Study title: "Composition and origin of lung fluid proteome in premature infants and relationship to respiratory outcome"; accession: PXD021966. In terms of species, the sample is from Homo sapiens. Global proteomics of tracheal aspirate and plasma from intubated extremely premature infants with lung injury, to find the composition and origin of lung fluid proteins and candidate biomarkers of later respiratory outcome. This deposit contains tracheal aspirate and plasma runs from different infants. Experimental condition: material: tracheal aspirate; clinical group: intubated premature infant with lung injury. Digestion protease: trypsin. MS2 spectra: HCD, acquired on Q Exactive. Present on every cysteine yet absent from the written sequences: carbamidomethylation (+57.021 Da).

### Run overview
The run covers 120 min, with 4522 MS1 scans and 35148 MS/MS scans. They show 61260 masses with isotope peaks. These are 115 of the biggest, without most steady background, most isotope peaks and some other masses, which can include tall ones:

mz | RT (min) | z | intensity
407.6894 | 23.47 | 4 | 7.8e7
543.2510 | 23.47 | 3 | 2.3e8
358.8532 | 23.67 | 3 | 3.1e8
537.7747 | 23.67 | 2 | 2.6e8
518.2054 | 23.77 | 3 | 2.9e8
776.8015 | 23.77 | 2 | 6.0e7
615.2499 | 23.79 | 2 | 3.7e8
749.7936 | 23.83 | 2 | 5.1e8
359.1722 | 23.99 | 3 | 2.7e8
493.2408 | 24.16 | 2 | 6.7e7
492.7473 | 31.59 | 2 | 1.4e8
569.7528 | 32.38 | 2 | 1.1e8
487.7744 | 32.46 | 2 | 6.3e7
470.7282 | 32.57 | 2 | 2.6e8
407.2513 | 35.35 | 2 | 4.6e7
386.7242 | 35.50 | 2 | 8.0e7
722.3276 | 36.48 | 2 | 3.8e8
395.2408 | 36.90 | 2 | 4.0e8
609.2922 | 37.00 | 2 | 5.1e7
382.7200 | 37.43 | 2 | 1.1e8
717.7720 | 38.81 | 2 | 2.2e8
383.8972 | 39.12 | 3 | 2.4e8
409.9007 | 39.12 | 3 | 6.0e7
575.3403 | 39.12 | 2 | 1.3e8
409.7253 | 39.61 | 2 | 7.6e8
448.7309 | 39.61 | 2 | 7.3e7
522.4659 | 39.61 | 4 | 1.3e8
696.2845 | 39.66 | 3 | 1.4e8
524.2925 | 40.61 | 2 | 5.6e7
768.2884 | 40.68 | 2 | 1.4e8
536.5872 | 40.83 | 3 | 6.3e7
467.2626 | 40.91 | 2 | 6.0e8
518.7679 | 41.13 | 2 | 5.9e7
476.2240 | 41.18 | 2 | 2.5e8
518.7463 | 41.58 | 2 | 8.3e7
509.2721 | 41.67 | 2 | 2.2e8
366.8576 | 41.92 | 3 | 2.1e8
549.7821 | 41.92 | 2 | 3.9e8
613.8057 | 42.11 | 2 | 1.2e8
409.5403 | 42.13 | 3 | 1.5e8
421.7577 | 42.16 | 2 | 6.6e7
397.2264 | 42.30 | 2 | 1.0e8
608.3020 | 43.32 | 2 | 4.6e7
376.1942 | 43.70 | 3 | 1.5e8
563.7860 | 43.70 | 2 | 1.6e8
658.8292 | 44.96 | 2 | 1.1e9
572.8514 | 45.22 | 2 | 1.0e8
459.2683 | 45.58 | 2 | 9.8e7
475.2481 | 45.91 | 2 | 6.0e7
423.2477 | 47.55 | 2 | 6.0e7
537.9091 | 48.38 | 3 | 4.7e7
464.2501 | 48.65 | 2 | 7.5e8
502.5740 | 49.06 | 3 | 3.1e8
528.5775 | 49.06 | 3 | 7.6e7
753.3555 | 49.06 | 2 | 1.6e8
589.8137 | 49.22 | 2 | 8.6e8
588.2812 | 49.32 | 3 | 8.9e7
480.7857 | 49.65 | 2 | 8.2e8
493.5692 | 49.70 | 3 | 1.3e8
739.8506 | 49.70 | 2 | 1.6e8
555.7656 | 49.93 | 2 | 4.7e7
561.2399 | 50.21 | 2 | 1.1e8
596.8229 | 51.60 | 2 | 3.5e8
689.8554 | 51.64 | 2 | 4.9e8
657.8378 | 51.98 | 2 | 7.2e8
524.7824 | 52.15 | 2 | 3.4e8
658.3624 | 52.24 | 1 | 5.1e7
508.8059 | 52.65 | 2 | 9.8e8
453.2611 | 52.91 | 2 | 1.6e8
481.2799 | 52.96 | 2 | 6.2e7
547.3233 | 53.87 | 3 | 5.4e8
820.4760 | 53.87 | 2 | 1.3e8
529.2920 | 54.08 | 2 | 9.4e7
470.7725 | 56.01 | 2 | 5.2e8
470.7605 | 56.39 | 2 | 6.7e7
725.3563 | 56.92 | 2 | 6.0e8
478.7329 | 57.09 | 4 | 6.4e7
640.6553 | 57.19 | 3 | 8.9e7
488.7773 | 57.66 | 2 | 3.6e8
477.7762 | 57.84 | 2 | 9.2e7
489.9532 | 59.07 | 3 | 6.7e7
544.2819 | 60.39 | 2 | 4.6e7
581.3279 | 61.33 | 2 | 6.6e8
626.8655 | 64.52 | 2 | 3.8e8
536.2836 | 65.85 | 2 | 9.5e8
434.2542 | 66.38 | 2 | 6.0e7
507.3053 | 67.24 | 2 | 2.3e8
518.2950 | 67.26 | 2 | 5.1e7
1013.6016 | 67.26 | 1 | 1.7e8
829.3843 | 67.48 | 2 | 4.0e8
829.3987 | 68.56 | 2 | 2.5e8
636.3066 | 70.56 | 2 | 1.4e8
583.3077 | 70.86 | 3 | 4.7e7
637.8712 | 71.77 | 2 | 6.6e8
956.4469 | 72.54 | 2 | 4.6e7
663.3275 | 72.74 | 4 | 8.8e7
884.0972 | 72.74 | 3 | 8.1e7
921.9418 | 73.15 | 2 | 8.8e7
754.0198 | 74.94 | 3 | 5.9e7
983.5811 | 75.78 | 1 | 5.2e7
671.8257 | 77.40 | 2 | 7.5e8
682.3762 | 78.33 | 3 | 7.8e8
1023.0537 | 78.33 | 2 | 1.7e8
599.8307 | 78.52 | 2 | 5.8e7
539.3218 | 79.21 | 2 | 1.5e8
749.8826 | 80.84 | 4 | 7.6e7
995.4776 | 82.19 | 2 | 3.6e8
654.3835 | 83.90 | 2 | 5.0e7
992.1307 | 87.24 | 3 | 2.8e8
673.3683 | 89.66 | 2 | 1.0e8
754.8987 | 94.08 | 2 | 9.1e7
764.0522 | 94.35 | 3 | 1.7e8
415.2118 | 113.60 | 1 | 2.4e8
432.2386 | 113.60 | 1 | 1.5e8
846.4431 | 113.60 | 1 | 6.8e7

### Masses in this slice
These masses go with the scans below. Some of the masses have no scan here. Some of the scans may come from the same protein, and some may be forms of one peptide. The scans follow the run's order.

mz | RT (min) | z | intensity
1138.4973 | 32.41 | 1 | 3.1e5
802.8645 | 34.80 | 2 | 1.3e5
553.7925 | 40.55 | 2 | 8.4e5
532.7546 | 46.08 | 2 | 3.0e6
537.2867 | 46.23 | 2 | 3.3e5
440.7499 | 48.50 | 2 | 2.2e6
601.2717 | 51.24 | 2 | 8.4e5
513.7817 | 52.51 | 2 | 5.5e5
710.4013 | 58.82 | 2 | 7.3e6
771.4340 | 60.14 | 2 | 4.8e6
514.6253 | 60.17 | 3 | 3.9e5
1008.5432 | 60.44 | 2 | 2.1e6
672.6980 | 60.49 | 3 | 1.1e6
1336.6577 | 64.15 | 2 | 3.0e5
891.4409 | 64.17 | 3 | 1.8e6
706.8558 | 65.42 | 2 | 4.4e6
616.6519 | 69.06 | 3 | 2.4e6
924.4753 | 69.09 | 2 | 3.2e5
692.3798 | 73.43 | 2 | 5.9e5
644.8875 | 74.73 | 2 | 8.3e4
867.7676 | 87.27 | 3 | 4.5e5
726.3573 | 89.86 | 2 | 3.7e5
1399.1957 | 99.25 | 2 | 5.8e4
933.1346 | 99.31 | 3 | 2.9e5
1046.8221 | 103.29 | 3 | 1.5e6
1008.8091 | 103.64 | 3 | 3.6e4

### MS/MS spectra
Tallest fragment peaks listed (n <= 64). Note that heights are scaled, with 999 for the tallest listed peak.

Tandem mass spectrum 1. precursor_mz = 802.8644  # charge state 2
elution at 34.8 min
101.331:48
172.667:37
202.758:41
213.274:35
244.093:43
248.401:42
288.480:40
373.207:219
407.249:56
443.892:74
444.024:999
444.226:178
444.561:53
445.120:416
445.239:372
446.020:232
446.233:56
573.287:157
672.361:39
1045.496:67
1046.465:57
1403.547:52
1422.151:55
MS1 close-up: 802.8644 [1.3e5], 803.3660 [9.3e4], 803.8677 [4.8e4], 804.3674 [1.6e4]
Matches:
* NESTQNCVVAEPEK (confidence 0.90)
Protein: Alpha-S1-casein (CSN1S1, P47710)
Annotated peaks:
373.207  y3
573.287  y5
1045.496  y9
244.093  b2
672.361  y6

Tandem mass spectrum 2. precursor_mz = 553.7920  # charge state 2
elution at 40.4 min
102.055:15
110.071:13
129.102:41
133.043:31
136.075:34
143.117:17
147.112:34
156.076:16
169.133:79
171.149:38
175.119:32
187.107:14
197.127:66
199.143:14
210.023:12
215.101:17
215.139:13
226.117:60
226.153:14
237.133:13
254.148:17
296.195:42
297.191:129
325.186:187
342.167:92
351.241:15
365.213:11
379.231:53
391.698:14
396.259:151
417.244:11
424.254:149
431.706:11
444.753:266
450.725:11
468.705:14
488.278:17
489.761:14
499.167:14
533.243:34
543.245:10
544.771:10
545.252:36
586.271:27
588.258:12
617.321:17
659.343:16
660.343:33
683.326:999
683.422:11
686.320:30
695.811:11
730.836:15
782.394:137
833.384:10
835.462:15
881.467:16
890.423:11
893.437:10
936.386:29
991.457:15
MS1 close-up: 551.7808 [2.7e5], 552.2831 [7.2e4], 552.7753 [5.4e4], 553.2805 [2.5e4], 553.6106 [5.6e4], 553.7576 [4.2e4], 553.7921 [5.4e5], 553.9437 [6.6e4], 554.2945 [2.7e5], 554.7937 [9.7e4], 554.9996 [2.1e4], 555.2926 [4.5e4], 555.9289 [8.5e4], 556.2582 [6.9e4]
Matches:
* AGPVVPPCPGR (confidence 0.99)
Protein: Alpha-2-HS-glycoprotein (AHSG, P02765)
Annotated peaks:
683.326  y6
325.186  b4
396.259  a5
424.254  b5
782.394  y7
297.191  a4
342.167  y6^2
169.133  int(PV-28)
197.127  int(PV)
226.117  b3
296.195  int(PVV)
171.149  int(VV-28)
175.119  y1
133.043  imm(C(cam))
586.271  y5
254.148  int(GPV)
881.467  y8
199.143  int(VV)
391.698  y7^2
489.761  y9^2

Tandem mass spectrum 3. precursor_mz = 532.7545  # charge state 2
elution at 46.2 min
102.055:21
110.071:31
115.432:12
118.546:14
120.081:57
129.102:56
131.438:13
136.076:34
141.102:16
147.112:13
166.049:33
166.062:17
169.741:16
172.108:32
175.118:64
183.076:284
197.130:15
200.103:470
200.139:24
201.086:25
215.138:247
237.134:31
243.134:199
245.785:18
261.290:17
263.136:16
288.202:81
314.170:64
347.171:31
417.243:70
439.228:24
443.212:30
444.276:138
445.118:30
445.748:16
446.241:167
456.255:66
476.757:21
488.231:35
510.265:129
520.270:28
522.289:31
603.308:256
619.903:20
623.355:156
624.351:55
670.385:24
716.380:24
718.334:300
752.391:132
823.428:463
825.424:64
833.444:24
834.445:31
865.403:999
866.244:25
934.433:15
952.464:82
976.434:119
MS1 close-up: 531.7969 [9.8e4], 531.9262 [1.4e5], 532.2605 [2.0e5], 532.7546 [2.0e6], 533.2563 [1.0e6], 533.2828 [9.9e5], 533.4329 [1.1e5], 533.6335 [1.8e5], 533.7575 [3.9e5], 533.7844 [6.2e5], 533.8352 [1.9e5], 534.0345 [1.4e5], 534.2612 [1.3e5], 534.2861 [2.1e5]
Matches:
* AQFDADELR (confidence 0.99)
Protein: Annexin A1 (ANXA1, P04083)
Annotated peaks:
865.403  y7
200.103  b2
718.334  y6
183.076  b2-17
603.308  y5
215.138  int(EL-28)
243.134  int(EL)
976.434  y8-17
288.202  y2
417.243  y3
175.118  y1
120.081  imm(F)
488.231  y8-18^2
172.108  a2
347.171  b3
102.055  imm(E)

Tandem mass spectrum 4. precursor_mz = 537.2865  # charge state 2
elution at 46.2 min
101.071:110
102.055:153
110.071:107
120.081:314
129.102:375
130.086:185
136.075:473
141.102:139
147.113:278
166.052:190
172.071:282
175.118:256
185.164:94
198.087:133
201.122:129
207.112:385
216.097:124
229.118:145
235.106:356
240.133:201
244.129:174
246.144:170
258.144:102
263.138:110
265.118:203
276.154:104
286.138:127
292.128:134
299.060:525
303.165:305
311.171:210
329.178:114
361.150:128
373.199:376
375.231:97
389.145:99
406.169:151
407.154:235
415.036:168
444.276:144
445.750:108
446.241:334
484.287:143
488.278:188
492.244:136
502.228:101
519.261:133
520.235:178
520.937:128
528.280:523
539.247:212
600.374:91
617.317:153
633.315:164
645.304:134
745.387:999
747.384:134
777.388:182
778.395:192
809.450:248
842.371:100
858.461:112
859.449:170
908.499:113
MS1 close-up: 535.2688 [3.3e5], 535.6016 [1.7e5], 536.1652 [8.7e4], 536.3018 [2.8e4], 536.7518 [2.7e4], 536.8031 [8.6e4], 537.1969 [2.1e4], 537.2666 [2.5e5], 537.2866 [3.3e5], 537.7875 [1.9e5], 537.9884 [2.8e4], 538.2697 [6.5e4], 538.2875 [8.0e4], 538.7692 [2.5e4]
Matches:
* QSIPLCVEK (confidence 0.98)
Protein: Complement factor H (CFH, P08603)
Annotated peaks:
745.387  y6
528.280  precursor-18^2
373.199  y6^2
129.102  y1-18
147.113  y1
311.171  b3-18
130.086  y1-17
102.055  imm(E)
198.087  b2-18
216.097  b2
329.178  b3
858.461  y7
101.071  a1
276.154  y2
258.144  y2-18
502.228  int(LCVE)
389.145  int(CVE)
375.231  y3

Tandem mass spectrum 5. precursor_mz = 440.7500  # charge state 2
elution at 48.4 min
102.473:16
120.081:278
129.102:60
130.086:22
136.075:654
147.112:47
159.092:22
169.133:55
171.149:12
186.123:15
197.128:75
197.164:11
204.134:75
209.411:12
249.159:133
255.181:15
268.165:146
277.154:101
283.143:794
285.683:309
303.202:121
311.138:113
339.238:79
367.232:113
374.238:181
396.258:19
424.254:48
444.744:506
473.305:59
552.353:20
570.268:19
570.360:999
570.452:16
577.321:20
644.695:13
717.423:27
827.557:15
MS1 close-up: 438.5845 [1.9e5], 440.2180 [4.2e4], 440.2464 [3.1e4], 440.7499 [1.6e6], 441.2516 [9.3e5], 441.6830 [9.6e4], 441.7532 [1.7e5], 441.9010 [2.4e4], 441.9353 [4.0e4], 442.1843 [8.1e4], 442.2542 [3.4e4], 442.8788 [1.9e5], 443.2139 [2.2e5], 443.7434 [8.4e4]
Matches:
* YFPVAVGK (confidence 0.99)
Protein: Complement factor H (CFH, P08603) (or a close relative)
Annotated peaks:
570.360  y6
283.143  a2
136.075  imm(Y)
285.683  y6^2
120.081  imm(F)
374.238  y4
268.165  int(PVA)
303.202  y3
367.232  int(PVAV)
311.138  b2
204.134  y2
197.128  int(PV)
129.102  y1-18
473.305  y5
169.133  int(PV-28)
424.254  int(PVAVG)
147.112  y1
717.423  y7
130.086  y1-17
186.123  y2-18

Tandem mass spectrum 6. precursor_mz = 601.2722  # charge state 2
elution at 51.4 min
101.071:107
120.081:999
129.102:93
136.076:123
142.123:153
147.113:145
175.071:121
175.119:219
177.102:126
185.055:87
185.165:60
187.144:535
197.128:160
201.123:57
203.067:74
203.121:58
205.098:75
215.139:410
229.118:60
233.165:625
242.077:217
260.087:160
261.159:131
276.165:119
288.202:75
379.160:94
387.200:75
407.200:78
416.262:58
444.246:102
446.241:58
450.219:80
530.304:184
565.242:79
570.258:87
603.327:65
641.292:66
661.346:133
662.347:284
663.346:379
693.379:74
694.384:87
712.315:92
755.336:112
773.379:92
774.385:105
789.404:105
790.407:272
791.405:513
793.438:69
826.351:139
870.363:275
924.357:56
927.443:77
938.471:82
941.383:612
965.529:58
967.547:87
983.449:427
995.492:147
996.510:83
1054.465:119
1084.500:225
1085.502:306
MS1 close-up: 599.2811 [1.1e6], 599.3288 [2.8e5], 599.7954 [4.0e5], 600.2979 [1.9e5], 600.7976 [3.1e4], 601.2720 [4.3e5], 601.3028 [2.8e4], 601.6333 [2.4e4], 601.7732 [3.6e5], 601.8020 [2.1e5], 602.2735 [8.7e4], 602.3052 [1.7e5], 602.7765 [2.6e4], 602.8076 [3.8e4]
Matches:
* FLDNFDSSEK (confidence 0.99)
Protein: Calcyphosin (CAPS, Q13938)
Annotated peaks:
120.081  imm(F)
233.165  a2
941.383  y8
147.113  y1
826.351  y7
261.159  b2
1054.465  y9
129.102  y1-18
712.315  y6
450.219  y4
565.242  y5
924.357  y8-17

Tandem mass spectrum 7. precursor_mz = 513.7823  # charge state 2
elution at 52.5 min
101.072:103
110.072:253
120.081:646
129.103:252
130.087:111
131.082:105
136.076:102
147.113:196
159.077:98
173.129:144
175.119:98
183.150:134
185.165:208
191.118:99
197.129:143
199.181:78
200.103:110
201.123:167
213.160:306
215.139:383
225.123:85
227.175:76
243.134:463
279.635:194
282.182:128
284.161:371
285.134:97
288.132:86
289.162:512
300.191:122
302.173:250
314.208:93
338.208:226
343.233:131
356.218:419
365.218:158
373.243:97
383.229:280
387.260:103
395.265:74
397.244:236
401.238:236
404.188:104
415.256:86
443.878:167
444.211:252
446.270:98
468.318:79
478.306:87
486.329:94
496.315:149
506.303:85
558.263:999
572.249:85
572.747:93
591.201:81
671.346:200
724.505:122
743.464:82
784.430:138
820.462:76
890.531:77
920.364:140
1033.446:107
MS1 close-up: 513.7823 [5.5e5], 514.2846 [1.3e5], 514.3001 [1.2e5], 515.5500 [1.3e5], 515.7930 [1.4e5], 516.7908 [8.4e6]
Matches:
* ELLLPGN[Deamidated]NR (confidence 0.95)
Protein: Intercellular adhesion molecule 1 (ICAM1, P05362)
Annotated peaks:
558.263  y5
289.162  y2
243.134  b2
356.218  b3
215.139  a2
338.208  b3-18
671.346  y6
279.635  y5^2
784.430  y7
404.188  y3
175.119  y1
225.123  b2-18

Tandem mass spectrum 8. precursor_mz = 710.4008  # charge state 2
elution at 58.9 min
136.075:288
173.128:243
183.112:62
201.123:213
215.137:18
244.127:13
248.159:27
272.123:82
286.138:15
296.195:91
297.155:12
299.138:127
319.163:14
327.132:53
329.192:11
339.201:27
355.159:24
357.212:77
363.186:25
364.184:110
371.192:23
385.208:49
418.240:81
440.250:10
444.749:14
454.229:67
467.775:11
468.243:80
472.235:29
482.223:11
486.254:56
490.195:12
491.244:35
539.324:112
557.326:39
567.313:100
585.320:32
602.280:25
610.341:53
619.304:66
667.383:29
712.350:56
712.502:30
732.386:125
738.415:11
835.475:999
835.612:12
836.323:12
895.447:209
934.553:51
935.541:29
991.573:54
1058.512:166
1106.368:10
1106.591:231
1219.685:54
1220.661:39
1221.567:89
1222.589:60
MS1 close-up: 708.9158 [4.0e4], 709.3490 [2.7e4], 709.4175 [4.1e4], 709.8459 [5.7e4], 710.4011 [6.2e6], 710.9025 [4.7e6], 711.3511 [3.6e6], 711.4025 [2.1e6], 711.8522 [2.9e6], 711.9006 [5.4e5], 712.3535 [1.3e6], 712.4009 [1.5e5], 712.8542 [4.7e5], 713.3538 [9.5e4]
Matches:
* VTLN[Deamidated]GVPAQPLGPR (confidence 0.99)
Protein: Intercellular adhesion molecule 1 (ICAM1, P05362)
Annotated peaks:
835.475  y8
173.128  a2
1106.591  y11
201.123  b2
539.324  y5
567.313  b6-18
296.195  b3-18
272.123  int(N[Deamidated]GV)
418.240  y8^2
468.243  b5-18
183.112  b2-18
486.254  b5
1219.685  y12
991.573  y10
610.341  y12^2
385.208  int(LN[Deamidated]GV)
557.326  a6
585.320  b6
667.383  y6
339.201  int(QPL)
215.137  int(TL)
286.138  int(LN[Deamidated]G)
297.155  int(PAQ)
329.192  y3
738.415  y7
467.775  y9^2

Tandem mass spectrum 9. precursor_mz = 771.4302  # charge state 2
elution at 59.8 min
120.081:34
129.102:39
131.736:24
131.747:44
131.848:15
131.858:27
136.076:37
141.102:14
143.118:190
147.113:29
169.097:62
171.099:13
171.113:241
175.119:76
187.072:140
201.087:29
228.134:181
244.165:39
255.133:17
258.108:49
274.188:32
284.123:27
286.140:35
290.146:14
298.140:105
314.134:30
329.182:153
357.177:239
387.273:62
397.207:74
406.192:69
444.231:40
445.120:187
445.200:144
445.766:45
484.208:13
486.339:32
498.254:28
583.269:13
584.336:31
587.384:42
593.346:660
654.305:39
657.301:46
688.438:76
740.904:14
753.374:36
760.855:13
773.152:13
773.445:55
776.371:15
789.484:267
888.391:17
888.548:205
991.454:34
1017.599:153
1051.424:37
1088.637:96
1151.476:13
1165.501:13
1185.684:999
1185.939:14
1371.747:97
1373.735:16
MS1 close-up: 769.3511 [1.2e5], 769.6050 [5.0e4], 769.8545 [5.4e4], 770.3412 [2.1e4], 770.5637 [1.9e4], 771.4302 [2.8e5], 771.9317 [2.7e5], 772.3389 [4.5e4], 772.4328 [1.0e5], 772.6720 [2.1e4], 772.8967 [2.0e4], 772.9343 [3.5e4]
Matches:
* AVGEPAEVTTTVLVR (confidence 0.99)
Protein: Intercellular adhesion molecule 1 (ICAM1, P05362)
Annotated peaks:
1185.684  y11
593.346  y11^2
789.484  y7
171.113  b2
357.177  b4
888.548  y8
143.118  a2
228.134  b3
1017.599  y9
329.182  a4
187.072  int(GE)
298.140  int(EPA)
1371.747  y13
1088.637  y10
688.438  y6
175.119  y1
397.207  int(PAEV)
169.097  int(PA)
387.273  y3
587.384  y5
654.305  b7
753.374  b8
286.140  int(VGE)
486.339  y4
274.188  y2
584.336  y11-18^2
201.087  int(AE)
498.254  int(PAEVT)
284.123  int(GEP)
141.102  int(PA-28)

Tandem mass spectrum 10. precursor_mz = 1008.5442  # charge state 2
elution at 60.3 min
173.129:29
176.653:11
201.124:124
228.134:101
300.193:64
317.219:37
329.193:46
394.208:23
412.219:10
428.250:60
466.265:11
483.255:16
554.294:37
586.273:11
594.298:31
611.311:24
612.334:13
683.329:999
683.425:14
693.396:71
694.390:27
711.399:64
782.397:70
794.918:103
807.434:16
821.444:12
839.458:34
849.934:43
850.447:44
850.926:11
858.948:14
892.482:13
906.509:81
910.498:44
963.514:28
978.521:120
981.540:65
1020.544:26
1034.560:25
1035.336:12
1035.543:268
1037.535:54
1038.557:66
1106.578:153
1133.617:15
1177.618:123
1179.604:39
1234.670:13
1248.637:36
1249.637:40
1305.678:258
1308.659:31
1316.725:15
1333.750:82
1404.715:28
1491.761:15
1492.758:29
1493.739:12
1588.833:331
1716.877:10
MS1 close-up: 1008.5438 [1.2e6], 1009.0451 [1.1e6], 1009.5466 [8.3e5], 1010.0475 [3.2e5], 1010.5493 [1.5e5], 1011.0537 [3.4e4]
Against scan 2, the neutral mass is about 909.50 Da heavier. Recurring here: that scan's y5, y6 and y7. Shifted by that mass: scan 2's b4 to 1234.670 (b14 here), b5 to 1333.750 (b15 here).
Matches:
* TVVQPSVGAAAGPVVPPCPGR (confidence 0.99)
Protein: Alpha-2-HS-glycoprotein (AHSG, P02765)
Annotated peaks:
683.329  y6
1588.833  y17
1035.543  y10
1305.678  y14
1106.578  y11
201.124  b2
1177.618  y12
978.521  y9
794.918  y17^2
228.134  int(VQ)
1333.750  b15
693.396  b7-18
782.397  y7
1038.557  b12
981.540  b11
300.193  b3
711.399  b7
428.250  b4
329.193  y3
850.447  y18-17^2
910.498  b10
849.934  y18-18^2
1249.637  y13 iso1
1248.637  y13
839.458  b9
173.129  a2
963.514  b11-18
694.390  b7-17
1020.544  b12-18
483.255  int(PSVGAA)
1316.725  b15-17
1491.761  y16
858.948  y18^2
892.482  b10-18
1234.670  b14
612.334  b6
821.444  b9-18
586.273  y5
1716.877  y18
412.219  int(VQPS)

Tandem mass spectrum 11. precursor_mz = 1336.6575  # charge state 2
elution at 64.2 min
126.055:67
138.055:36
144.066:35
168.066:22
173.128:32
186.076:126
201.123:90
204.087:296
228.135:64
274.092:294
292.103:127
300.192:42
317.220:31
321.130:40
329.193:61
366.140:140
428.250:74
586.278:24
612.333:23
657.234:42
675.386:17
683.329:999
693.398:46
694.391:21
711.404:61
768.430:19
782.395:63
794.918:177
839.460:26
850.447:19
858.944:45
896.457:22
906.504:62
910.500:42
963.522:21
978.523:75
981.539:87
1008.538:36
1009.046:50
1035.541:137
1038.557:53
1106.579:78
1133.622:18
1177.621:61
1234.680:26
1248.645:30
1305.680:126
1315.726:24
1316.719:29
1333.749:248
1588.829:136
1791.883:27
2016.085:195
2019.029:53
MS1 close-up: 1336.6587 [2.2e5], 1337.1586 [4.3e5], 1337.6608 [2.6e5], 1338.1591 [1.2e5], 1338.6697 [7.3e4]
Matches:
* TVVQPSVGAAAGPVVPPCPGR plus O-linked sugar of composition HexNAc1Hex1NeuAc1 (+656.228 Da), site not determined (confidence 0.90)
Protein: Alpha-2-HS-glycoprotein (AHSG, P02765)
Annotated peaks:
683.329  y6
204.087  HexNAc oxonium
274.092  NeuAc-H2O oxonium
1333.749  b15
2016.085  Y0
794.918  y17^2
366.140  HexHexNAc oxonium
1035.541  y10
1588.829  y17
292.103  NeuAc oxonium
1305.680  y14
186.076  HexNAc-H2O oxonium
201.123  b2
981.539  b11
1106.579  y11
978.523  y9
428.250  b4
228.135  int(VQ)
782.395  y7
329.193  y3
711.404  b7
1177.621  y12
1038.557  b12
1009.046  Y0^2 iso1
693.398  b7-18
858.944  y18^2
300.192  b3
657.234  HexHexNAcNeuAc oxonium
910.500  b10
1008.538  Y0^2
138.055  HexNAc fragment oxonium
144.066  HexNAc fragment oxonium
173.128  a2
1248.645  y13
1316.719  b15-17
839.460  b9
1234.680  b14
1315.726  b15-18
586.278  y5
612.333  b6
168.066  HexNAc-2H2O oxonium
963.522  b11-18
768.430  b8

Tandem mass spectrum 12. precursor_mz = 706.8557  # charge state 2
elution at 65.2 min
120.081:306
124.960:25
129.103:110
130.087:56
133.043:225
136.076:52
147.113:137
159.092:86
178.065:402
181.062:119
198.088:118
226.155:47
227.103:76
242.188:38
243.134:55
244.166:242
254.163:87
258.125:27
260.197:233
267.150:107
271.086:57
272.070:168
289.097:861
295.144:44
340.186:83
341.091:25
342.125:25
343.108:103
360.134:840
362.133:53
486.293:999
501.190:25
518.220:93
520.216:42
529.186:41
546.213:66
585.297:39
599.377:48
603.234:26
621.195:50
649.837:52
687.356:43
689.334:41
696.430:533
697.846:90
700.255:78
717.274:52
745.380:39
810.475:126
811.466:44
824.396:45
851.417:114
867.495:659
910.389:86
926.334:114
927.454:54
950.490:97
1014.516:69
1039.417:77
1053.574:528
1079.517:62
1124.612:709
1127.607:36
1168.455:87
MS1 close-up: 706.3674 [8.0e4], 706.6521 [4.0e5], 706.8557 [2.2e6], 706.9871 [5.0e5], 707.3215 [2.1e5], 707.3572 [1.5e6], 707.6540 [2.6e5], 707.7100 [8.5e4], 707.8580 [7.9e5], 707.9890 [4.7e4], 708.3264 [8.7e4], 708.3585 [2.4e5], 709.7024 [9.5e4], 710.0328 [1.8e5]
Matches:
* CQAWGNPLPELK (confidence 0.99)
Protein: Intercellular adhesion molecule 1 (ICAM1, P05362)
Annotated peaks:
486.293  y4
289.097  b2
360.134  b3
1124.612  y10
867.495  y8
696.430  y6
1053.574  y9
260.197  y2
133.043  a1
272.070  b2-17
147.113  y1
810.475  y7
129.103  y1-18
343.108  b3-17
518.220  a4
697.846  precursor-18^2
159.092  imm(W)
910.389  b8-17
340.186  int(LPE)
700.255  b6-17
227.103  int(PE)
546.213  b4
271.086  b2-18
130.087  y1-17
243.134  int(EL)
717.274  b6
599.377  y5
529.186  b4-17
242.188  y2-18
258.125  int(AW)
603.234  b5
342.125  b3-18

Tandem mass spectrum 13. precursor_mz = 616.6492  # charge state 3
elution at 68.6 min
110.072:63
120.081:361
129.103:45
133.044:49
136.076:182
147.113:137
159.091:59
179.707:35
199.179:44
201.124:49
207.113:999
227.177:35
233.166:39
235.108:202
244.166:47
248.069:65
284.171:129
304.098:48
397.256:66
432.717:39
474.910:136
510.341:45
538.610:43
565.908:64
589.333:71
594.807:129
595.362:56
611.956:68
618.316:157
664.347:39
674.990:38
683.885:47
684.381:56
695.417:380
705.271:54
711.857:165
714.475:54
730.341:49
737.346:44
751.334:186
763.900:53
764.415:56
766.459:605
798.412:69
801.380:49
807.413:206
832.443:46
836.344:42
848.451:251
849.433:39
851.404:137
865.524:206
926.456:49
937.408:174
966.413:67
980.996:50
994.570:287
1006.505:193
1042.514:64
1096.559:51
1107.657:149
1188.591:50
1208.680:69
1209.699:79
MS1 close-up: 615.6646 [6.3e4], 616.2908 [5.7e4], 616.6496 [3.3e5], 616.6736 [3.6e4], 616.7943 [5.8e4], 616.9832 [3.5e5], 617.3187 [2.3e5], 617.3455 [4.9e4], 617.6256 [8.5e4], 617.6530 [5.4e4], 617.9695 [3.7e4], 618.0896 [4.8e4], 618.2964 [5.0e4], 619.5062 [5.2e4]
Matches:
* SFSCSATLEVAGQLIHK (confidence 0.99)
Protein: Intercellular adhesion molecule 1 (ICAM1, P05362)
Annotated peaks:
207.113  a2
766.459  y7
695.417  y6
120.081  imm(F)
994.570  y9
865.524  y8
807.413  y15^2
235.108  b2
1107.657  y10
851.404  b16^2
147.113  y1
284.171  y2
798.412  y15-18^2
1208.680  y11
397.256  y3
248.069  int(SC)
110.072  imm(H)
684.381  y13^2 iso1
763.900  y14^2
133.044  imm(C(cam))
683.885  y13^2
510.341  y4
129.103  y1-18
199.179  int(LI-28)
227.177  int(LI)

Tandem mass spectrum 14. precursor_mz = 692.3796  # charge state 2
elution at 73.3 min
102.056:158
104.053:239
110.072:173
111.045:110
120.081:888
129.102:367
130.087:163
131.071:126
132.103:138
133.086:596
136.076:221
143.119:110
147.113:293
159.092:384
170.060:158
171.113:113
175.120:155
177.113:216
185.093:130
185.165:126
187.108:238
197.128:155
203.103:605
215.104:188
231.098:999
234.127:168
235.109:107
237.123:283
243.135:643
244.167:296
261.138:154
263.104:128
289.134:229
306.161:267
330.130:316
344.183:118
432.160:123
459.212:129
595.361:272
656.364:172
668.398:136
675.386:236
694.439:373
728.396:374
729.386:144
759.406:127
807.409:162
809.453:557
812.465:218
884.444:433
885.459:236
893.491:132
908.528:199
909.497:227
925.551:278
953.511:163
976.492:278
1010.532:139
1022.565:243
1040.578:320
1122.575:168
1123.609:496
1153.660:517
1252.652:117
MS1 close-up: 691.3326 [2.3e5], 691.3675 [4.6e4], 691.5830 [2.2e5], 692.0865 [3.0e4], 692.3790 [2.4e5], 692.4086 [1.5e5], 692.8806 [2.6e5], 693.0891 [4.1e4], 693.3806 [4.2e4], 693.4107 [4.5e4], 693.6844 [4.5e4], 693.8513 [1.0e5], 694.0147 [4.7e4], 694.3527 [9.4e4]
Matches:
* TELDLRPQGLEL (confidence 0.99)
Protein: Intercellular adhesion molecule 1 (ICAM1, P05362)
Annotated peaks:
231.098  b2
243.135  y2-18
203.103  a2
1153.660  y10
1123.609  b10
728.396  b6
1040.578  y9
925.551  y8
1022.565  y9-18
812.465  y7
908.528  y8-17
656.364  y6
953.511  b8
102.056  imm(E)
1010.532  b9
132.103  y1
459.212  b4
344.183  b3
1252.652  b11

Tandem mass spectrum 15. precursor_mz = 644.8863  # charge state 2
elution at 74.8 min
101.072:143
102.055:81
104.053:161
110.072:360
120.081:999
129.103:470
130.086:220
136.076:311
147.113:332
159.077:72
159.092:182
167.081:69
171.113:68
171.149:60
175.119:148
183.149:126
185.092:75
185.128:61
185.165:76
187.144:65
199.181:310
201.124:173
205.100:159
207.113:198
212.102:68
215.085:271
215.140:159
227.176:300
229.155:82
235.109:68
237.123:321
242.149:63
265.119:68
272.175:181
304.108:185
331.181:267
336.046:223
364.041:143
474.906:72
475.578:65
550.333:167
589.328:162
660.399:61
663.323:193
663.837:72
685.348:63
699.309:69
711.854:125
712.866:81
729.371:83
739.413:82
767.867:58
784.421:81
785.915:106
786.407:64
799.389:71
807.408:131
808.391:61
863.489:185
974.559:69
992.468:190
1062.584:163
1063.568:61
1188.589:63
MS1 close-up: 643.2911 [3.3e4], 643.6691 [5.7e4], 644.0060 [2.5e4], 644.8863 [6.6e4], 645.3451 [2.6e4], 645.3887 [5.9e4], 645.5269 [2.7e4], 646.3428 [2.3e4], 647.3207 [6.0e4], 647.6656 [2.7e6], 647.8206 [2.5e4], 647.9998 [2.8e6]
Matches: unidentified

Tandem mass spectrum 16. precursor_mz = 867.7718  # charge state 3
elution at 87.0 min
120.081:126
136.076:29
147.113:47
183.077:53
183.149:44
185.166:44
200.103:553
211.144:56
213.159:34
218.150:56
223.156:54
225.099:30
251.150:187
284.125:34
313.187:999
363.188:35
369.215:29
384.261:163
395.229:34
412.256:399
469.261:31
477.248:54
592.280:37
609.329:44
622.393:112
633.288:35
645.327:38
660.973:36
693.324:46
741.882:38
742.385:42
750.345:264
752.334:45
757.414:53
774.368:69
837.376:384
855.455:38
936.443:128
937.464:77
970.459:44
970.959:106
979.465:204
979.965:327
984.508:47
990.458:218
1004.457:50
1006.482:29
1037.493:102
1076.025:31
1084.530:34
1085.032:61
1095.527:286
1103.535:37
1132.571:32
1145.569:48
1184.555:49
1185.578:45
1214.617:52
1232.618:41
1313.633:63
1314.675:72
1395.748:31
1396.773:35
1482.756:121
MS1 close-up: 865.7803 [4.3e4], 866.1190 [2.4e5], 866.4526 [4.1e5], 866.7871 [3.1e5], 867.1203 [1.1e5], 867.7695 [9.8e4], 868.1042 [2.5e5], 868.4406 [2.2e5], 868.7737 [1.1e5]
Matches:
* AQLVPLPPSTYVEFTVSGTDCVAK, carrying a sodium ion in place of a proton (+21.982 Da) at an undetermined site (confidence 0.90)
Protein: Alpha-2-HS-glycoprotein (AHSG, P02765)
Annotated peaks:
313.187  b3
200.103  b2
412.256  b4
837.376  y8
1095.527  y20^2
750.345  y7
990.458  y18^2
384.261  a4
936.443  y9
120.081  imm(F)
622.393  b6
1037.493  y10
218.150  y2
211.144  int(PL)
477.248  y4
183.077  b2-17
1184.555  y11
147.113  y1
693.324  y6
185.166  int(LV-28)
183.149  int(PL-28)
645.327  int(PPSTYV)
592.280  y5
213.159  int(LV)
395.229  b4-17
136.076  imm(Y)

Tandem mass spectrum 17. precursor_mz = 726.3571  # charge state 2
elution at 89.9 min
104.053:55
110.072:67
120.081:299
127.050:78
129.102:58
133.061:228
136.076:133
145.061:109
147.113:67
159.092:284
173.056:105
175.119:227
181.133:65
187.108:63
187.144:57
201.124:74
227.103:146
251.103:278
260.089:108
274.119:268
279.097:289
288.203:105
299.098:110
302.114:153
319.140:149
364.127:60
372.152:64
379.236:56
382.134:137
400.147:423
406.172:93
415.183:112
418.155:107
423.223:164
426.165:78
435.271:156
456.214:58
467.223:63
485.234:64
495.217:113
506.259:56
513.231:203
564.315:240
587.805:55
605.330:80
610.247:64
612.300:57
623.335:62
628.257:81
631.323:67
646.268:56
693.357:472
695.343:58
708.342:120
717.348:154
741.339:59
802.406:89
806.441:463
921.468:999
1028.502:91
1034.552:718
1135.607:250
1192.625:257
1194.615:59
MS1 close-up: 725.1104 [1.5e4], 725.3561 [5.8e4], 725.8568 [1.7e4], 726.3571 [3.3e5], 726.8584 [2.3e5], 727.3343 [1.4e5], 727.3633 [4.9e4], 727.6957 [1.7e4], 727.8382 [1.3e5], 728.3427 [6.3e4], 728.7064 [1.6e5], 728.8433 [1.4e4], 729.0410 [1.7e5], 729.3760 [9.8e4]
Matches:
* N[Deamidated]GSGTLDLEEFLR (confidence 0.99)
Protein: Calcyphosin (CAPS, Q13938)
Annotated peaks:
921.468  y7
1034.552  y8
693.357  y5
806.441  y6
400.147  b5-18
120.081  imm(F)
1192.625  y10
1135.607  y9
564.315  y4
175.119  y1
513.231  b6-18
435.271  y3
717.348  precursor-18^2
299.098  b4-18
145.061  a2
260.089  b3
418.155  b5
288.203  y2
173.056  b2
628.257  b7-18
631.323  y11-18^2
741.339  b8-18
646.268  b7
587.805  y10-18^2

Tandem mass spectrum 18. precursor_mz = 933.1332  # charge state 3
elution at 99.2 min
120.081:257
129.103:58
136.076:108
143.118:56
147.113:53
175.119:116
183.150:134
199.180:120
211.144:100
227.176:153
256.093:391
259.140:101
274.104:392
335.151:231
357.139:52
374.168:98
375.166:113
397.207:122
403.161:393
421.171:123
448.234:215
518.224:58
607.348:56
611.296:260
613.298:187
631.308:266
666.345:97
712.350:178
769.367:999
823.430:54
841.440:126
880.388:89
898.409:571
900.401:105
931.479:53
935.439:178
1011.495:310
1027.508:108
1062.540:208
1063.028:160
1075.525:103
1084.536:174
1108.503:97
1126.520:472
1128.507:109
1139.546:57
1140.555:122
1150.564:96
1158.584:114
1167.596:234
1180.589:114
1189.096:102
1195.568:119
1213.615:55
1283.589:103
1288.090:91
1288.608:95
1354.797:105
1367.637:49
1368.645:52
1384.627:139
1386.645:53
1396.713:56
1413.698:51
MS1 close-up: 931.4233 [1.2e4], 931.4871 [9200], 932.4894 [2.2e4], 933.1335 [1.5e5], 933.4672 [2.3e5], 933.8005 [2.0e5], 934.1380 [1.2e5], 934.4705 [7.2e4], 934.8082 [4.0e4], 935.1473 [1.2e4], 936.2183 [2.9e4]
Matches:
* DGTFPLPIGESVTVTR[Deamidated]DLEGTYLCR (confidence 0.90)
Protein: Intercellular adhesion molecule 1 (ICAM1, P05362)
Annotated peaks:
769.367  y6
898.409  y7
1126.520  y9
403.161  b4-18
274.104  b3
256.093  b3-18
1011.495  y8
631.308  b6
611.296  y4
120.081  imm(F)
335.151  y2
448.234  y3
613.298  b6-18
712.350  y5
183.150  int(PL-28)
841.440  b8
421.171  b4
397.207  int(PIGE)
175.119  y1
1180.589  y21-17^2
1027.508  b10
136.076  imm(Y)
1075.525  y19-17^2
1189.096  y21^2
259.140  int(TR[Deamidated])
211.144  int(PL)
374.168  int(TR[Deamidated]D)
1108.503  y9-18
880.388  y7-18
518.224  b5
607.348  int(PLPIGE)
1213.615  b12
823.430  b8-18
1368.645  y11-17 iso1
1367.637  y11-17

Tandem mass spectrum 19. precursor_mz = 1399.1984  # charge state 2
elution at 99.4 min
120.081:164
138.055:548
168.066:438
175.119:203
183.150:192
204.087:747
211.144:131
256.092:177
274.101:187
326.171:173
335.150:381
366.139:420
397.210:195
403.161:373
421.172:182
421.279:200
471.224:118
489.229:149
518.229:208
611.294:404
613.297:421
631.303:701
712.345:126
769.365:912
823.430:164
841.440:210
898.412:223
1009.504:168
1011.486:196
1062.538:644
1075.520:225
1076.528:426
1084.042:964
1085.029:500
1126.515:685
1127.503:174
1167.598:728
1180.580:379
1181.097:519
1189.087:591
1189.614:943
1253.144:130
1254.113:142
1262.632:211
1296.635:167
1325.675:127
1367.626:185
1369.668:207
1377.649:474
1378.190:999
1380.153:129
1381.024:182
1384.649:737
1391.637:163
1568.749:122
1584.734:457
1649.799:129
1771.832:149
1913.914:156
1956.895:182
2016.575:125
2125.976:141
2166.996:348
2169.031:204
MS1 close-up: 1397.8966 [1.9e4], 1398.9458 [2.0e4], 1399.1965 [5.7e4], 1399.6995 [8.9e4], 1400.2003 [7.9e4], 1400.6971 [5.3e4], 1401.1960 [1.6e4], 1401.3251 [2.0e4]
Same neutral mass as scan 18, in a different charge state and at about the same time. Shared peaks include scan 18's y2, y4, y5, y6, y7, y8, y9 and y21^2.
Matches:
* DGTFPLPIGESVTVTR[Deamidated]DLEGTYLCR (confidence 0.90)
Protein: Intercellular adhesion molecule 1 (ICAM1, P05362)
Annotated peaks:
1084.042  y19^2
769.365  y6
1384.649  y11
631.303  b6
1126.515  y9
1189.087  y21^2
1085.029  b21-18^2
613.297  b6-18
611.294  y4
335.150  y2
1180.580  y21-17^2
403.161  b4-18
1075.520  y19-17^2
898.412  y7
1262.632  y22^2
841.440  b8
518.229  b5
2169.031  b21-18
175.119  y1
421.279  int(PLPI)
1011.486  y8
397.210  int(PIGE)
183.150  int(PL-28)
274.101  b3
1367.626  y11-17
1956.895  y17
421.172  b4
256.092  b3-18
1009.504  b10-18
1296.635  b13-18
823.430  b8-18
120.081  imm(F)
1254.113  y22-17^2
211.144  int(PL)
712.345  y5

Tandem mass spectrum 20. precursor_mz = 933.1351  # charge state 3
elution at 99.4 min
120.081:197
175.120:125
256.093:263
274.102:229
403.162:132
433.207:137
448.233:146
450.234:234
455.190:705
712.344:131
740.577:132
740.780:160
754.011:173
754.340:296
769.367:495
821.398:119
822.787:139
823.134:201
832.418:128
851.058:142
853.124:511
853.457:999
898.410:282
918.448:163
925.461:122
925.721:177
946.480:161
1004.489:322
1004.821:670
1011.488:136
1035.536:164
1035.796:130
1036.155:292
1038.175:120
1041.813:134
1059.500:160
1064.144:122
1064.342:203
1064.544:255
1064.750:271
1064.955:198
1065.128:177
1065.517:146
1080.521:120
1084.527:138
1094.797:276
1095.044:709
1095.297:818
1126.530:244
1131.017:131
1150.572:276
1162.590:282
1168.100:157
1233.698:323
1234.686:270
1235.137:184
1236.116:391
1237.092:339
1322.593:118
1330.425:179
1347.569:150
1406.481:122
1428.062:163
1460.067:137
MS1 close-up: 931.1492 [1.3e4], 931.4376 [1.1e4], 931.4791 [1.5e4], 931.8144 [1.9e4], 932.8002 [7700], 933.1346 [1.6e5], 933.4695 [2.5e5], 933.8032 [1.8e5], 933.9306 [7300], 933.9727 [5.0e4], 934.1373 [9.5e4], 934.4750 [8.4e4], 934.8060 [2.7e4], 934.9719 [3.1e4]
Matches:
* DGTFPLPIGESVTVTRDLEGTYLCR with an M+1 precursor (confidence 0.90)
Protein: Intercellular adhesion molecule 1 (ICAM1, P05362)
Annotated peaks:
769.367  y6
898.410  y7
256.093  b3-18
1126.530  y9
274.102  b3
120.081  imm(F)
448.233  y3
1011.488  y8
403.162  b4-18
712.344  y5
175.120  y1

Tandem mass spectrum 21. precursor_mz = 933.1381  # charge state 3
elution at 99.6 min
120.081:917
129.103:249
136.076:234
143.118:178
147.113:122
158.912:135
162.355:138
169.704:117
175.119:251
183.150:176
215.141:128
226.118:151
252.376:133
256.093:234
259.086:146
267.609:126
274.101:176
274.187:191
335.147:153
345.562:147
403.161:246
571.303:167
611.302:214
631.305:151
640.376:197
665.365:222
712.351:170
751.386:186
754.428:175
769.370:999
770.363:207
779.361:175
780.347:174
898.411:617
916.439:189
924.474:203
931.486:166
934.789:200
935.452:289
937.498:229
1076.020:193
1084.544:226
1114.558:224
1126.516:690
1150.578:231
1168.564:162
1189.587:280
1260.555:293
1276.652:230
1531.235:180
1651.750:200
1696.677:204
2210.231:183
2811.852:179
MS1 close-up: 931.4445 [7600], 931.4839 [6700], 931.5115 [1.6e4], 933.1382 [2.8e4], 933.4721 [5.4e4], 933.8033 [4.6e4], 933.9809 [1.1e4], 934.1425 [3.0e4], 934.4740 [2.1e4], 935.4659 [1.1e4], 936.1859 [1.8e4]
Matches:
* DGTFPLPIGESVTVTRDLEGTYLCR with an M+1 precursor (confidence 0.90)
Protein: Intercellular adhesion molecule 1 (ICAM1, P05362)
Annotated peaks:
769.370  y6
120.081  imm(F)
1126.516  y9
898.411  y7
175.119  y1
403.161  b4-18
256.093  b3-18
136.076  imm(Y)
1084.544  b21-18^2
1114.558  b11
611.302  y4
274.101  b3
712.351  y5
335.147  y2
631.305  b6

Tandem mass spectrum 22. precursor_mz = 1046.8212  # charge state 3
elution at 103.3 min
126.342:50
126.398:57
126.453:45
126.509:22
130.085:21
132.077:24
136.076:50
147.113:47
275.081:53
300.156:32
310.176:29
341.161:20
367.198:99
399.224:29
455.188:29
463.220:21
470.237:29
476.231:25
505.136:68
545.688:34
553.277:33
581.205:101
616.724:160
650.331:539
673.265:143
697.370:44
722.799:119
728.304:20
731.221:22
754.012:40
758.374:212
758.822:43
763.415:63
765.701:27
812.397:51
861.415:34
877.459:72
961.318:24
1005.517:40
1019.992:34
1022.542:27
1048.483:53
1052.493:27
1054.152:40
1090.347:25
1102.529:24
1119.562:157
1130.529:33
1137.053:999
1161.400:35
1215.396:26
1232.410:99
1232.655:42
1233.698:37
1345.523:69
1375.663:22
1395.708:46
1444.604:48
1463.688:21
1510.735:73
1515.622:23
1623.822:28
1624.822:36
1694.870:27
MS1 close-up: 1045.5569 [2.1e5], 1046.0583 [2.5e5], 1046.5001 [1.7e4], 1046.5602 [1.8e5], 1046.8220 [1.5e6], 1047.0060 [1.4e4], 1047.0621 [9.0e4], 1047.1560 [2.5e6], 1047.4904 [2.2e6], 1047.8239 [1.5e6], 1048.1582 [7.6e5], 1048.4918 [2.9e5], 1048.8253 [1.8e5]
Matches:
* NCDDPETEEAALVAIDYINQNLPWGYK (confidence 0.99)
Protein: Alpha-2-HS-glycoprotein (AHSG, P02765)
Annotated peaks:
650.331  y5
1119.562  y9
367.198  y3
1510.735  y12
877.459  y7
1345.523  b12
505.136  b4
763.415  y6
275.081  b2
136.076  imm(Y)
1444.604  b13
147.113  y1
1395.708  y11
1232.655  y10
1005.517  y8
1624.822  y13 iso1
1161.400  b10
553.277  y4
300.156  int(AID)
399.224  int(VAID)
310.176  y2
470.237  int(INQN)
1623.822  y13
1694.870  y14
961.318  b8
1102.529  y9-17
1515.622  b14
463.220  int(AIDY)
130.085  y1-17
341.161  int(PWG)

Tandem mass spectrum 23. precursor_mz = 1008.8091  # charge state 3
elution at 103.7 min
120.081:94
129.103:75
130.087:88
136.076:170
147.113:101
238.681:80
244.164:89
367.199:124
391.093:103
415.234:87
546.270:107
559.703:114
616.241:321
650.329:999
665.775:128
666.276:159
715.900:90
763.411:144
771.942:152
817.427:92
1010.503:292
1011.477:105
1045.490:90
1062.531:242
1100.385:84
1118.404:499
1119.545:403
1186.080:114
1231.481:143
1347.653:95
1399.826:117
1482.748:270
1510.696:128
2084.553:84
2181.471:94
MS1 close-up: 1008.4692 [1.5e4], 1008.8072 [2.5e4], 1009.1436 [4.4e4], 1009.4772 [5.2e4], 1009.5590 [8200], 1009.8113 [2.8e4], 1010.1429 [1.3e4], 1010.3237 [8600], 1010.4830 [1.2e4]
Compared with scan 22, this peptide measures about 114.04 Da lighter. Recurring here: scan 22's y1, y3, y5, y6 and y9. Shifted by that mass: that scan's b4 to 391.093 (b3 here), b12 to 1231.481 (b11 here).
Matches:
* CDDPETEEAALVAIDYINQNLPWGYK (confidence 0.90)
Protein: Alpha-2-HS-glycoprotein (AHSG, P02765)
Annotated peaks:
650.329  y5
1118.404  b10
1119.545  y9
136.076  imm(Y)
763.411  y6
1231.481  b11
367.199  y3
391.093  b3
147.113  y1
130.087  y1-17
1100.385  b10-18
129.103  y1-18

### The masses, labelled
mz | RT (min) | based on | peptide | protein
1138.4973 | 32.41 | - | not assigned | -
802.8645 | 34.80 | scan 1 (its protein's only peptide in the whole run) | NESTQNCVVAEPEK | CSN1S1 (rests on one peptide)
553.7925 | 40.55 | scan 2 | AGPVVPPCPGR | AHSG
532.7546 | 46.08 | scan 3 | AQFDADELR | ANXA1
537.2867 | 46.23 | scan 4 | QSIPLCVEK | CFH
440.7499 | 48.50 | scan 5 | YFPVAVGK | CFH (or a close relative)
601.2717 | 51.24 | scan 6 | FLDNFDSSEK | CAPS
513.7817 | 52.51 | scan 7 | ELLLPGN[Deamidated]NR | ICAM1
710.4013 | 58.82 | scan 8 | VTLN[Deamidated]GVPAQPLGPR | ICAM1
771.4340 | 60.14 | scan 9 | AVGEPAEVTTTVLVR | ICAM1
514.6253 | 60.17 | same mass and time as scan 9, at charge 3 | AVGEPAEVTTTVLVR | ICAM1
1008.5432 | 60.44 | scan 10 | TVVQPSVGAAAGPVVPPCPGR | AHSG
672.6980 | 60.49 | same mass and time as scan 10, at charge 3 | TVVQPSVGAAAGPVVPPCPGR | AHSG
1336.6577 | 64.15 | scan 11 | TVVQPSVGAAAGPVVPPCPGR + O-linked sugar of composition HexNAc1Hex1NeuAc1 (+656.228 Da) (site open) | AHSG
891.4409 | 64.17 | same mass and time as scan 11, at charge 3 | TVVQPSVGAAAGPVVPPCPGR plus O-linked sugar of composition HexNAc1Hex1NeuAc1 (+656.228 Da), site not determined | AHSG
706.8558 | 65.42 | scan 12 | CQAWGNPLPELK | ICAM1
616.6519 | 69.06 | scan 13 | SFSCSATLEVAGQLIHK | ICAM1
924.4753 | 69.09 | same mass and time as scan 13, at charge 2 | SFSCSATLEVAGQLIHK | ICAM1
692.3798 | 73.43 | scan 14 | TELDLRPQGLEL | ICAM1
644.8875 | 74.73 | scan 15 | not assigned | -
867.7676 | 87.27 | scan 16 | AQLVPLPPSTYVEFTVSGTDCVAK + a sodium ion in place of a proton (+21.982 Da) (site open) | AHSG
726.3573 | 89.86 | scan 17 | N[Deamidated]GSGTLDLEEFLR | CAPS
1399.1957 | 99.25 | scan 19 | DGTFPLPIGESVTVTR[Deamidated]DLEGTYLCR | ICAM1
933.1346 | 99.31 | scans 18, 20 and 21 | DGTFPLPIGESVTVTR[Deamidated]DLEGTYLCR | ICAM1
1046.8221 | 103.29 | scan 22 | NCDDPETEEAALVAIDYINQNLPWGYK | AHSG
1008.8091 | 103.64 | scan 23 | CDDPETEEAALVAIDYINQNLPWGYK | AHSG

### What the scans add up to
- Scans 2, 10, 11, 16, 22 and 23: 5 peptides of Alpha-2-HS-glycoprotein (AHSG, P02765). These scans cover residues 31-57, 188-211 and 341-361 of its 367 residues.
- Scans 4 and 5: 2 peptides of Complement factor H (CFH, P08603). These scans cover residues 344-351 and 859-867 of its 1231 residues. 1 of the peptides could also come from a close relative.
- Scans 6 and 17: 2 peptides of Calcyphosin (CAPS, Q13938). These scans cover residues 158-170 and 230-239 of its 275 residues.
- Scans 7, 8, 9, 12, 13, 14, 18, 19, 20 and 21: 7 peptides of Intercellular adhesion molecule 1 (ICAM1, P05362). These scans cover residues 68-76, 162-176, 188-199, 340-353, 368-384, 419-430 and 434-458 of its 532 residues.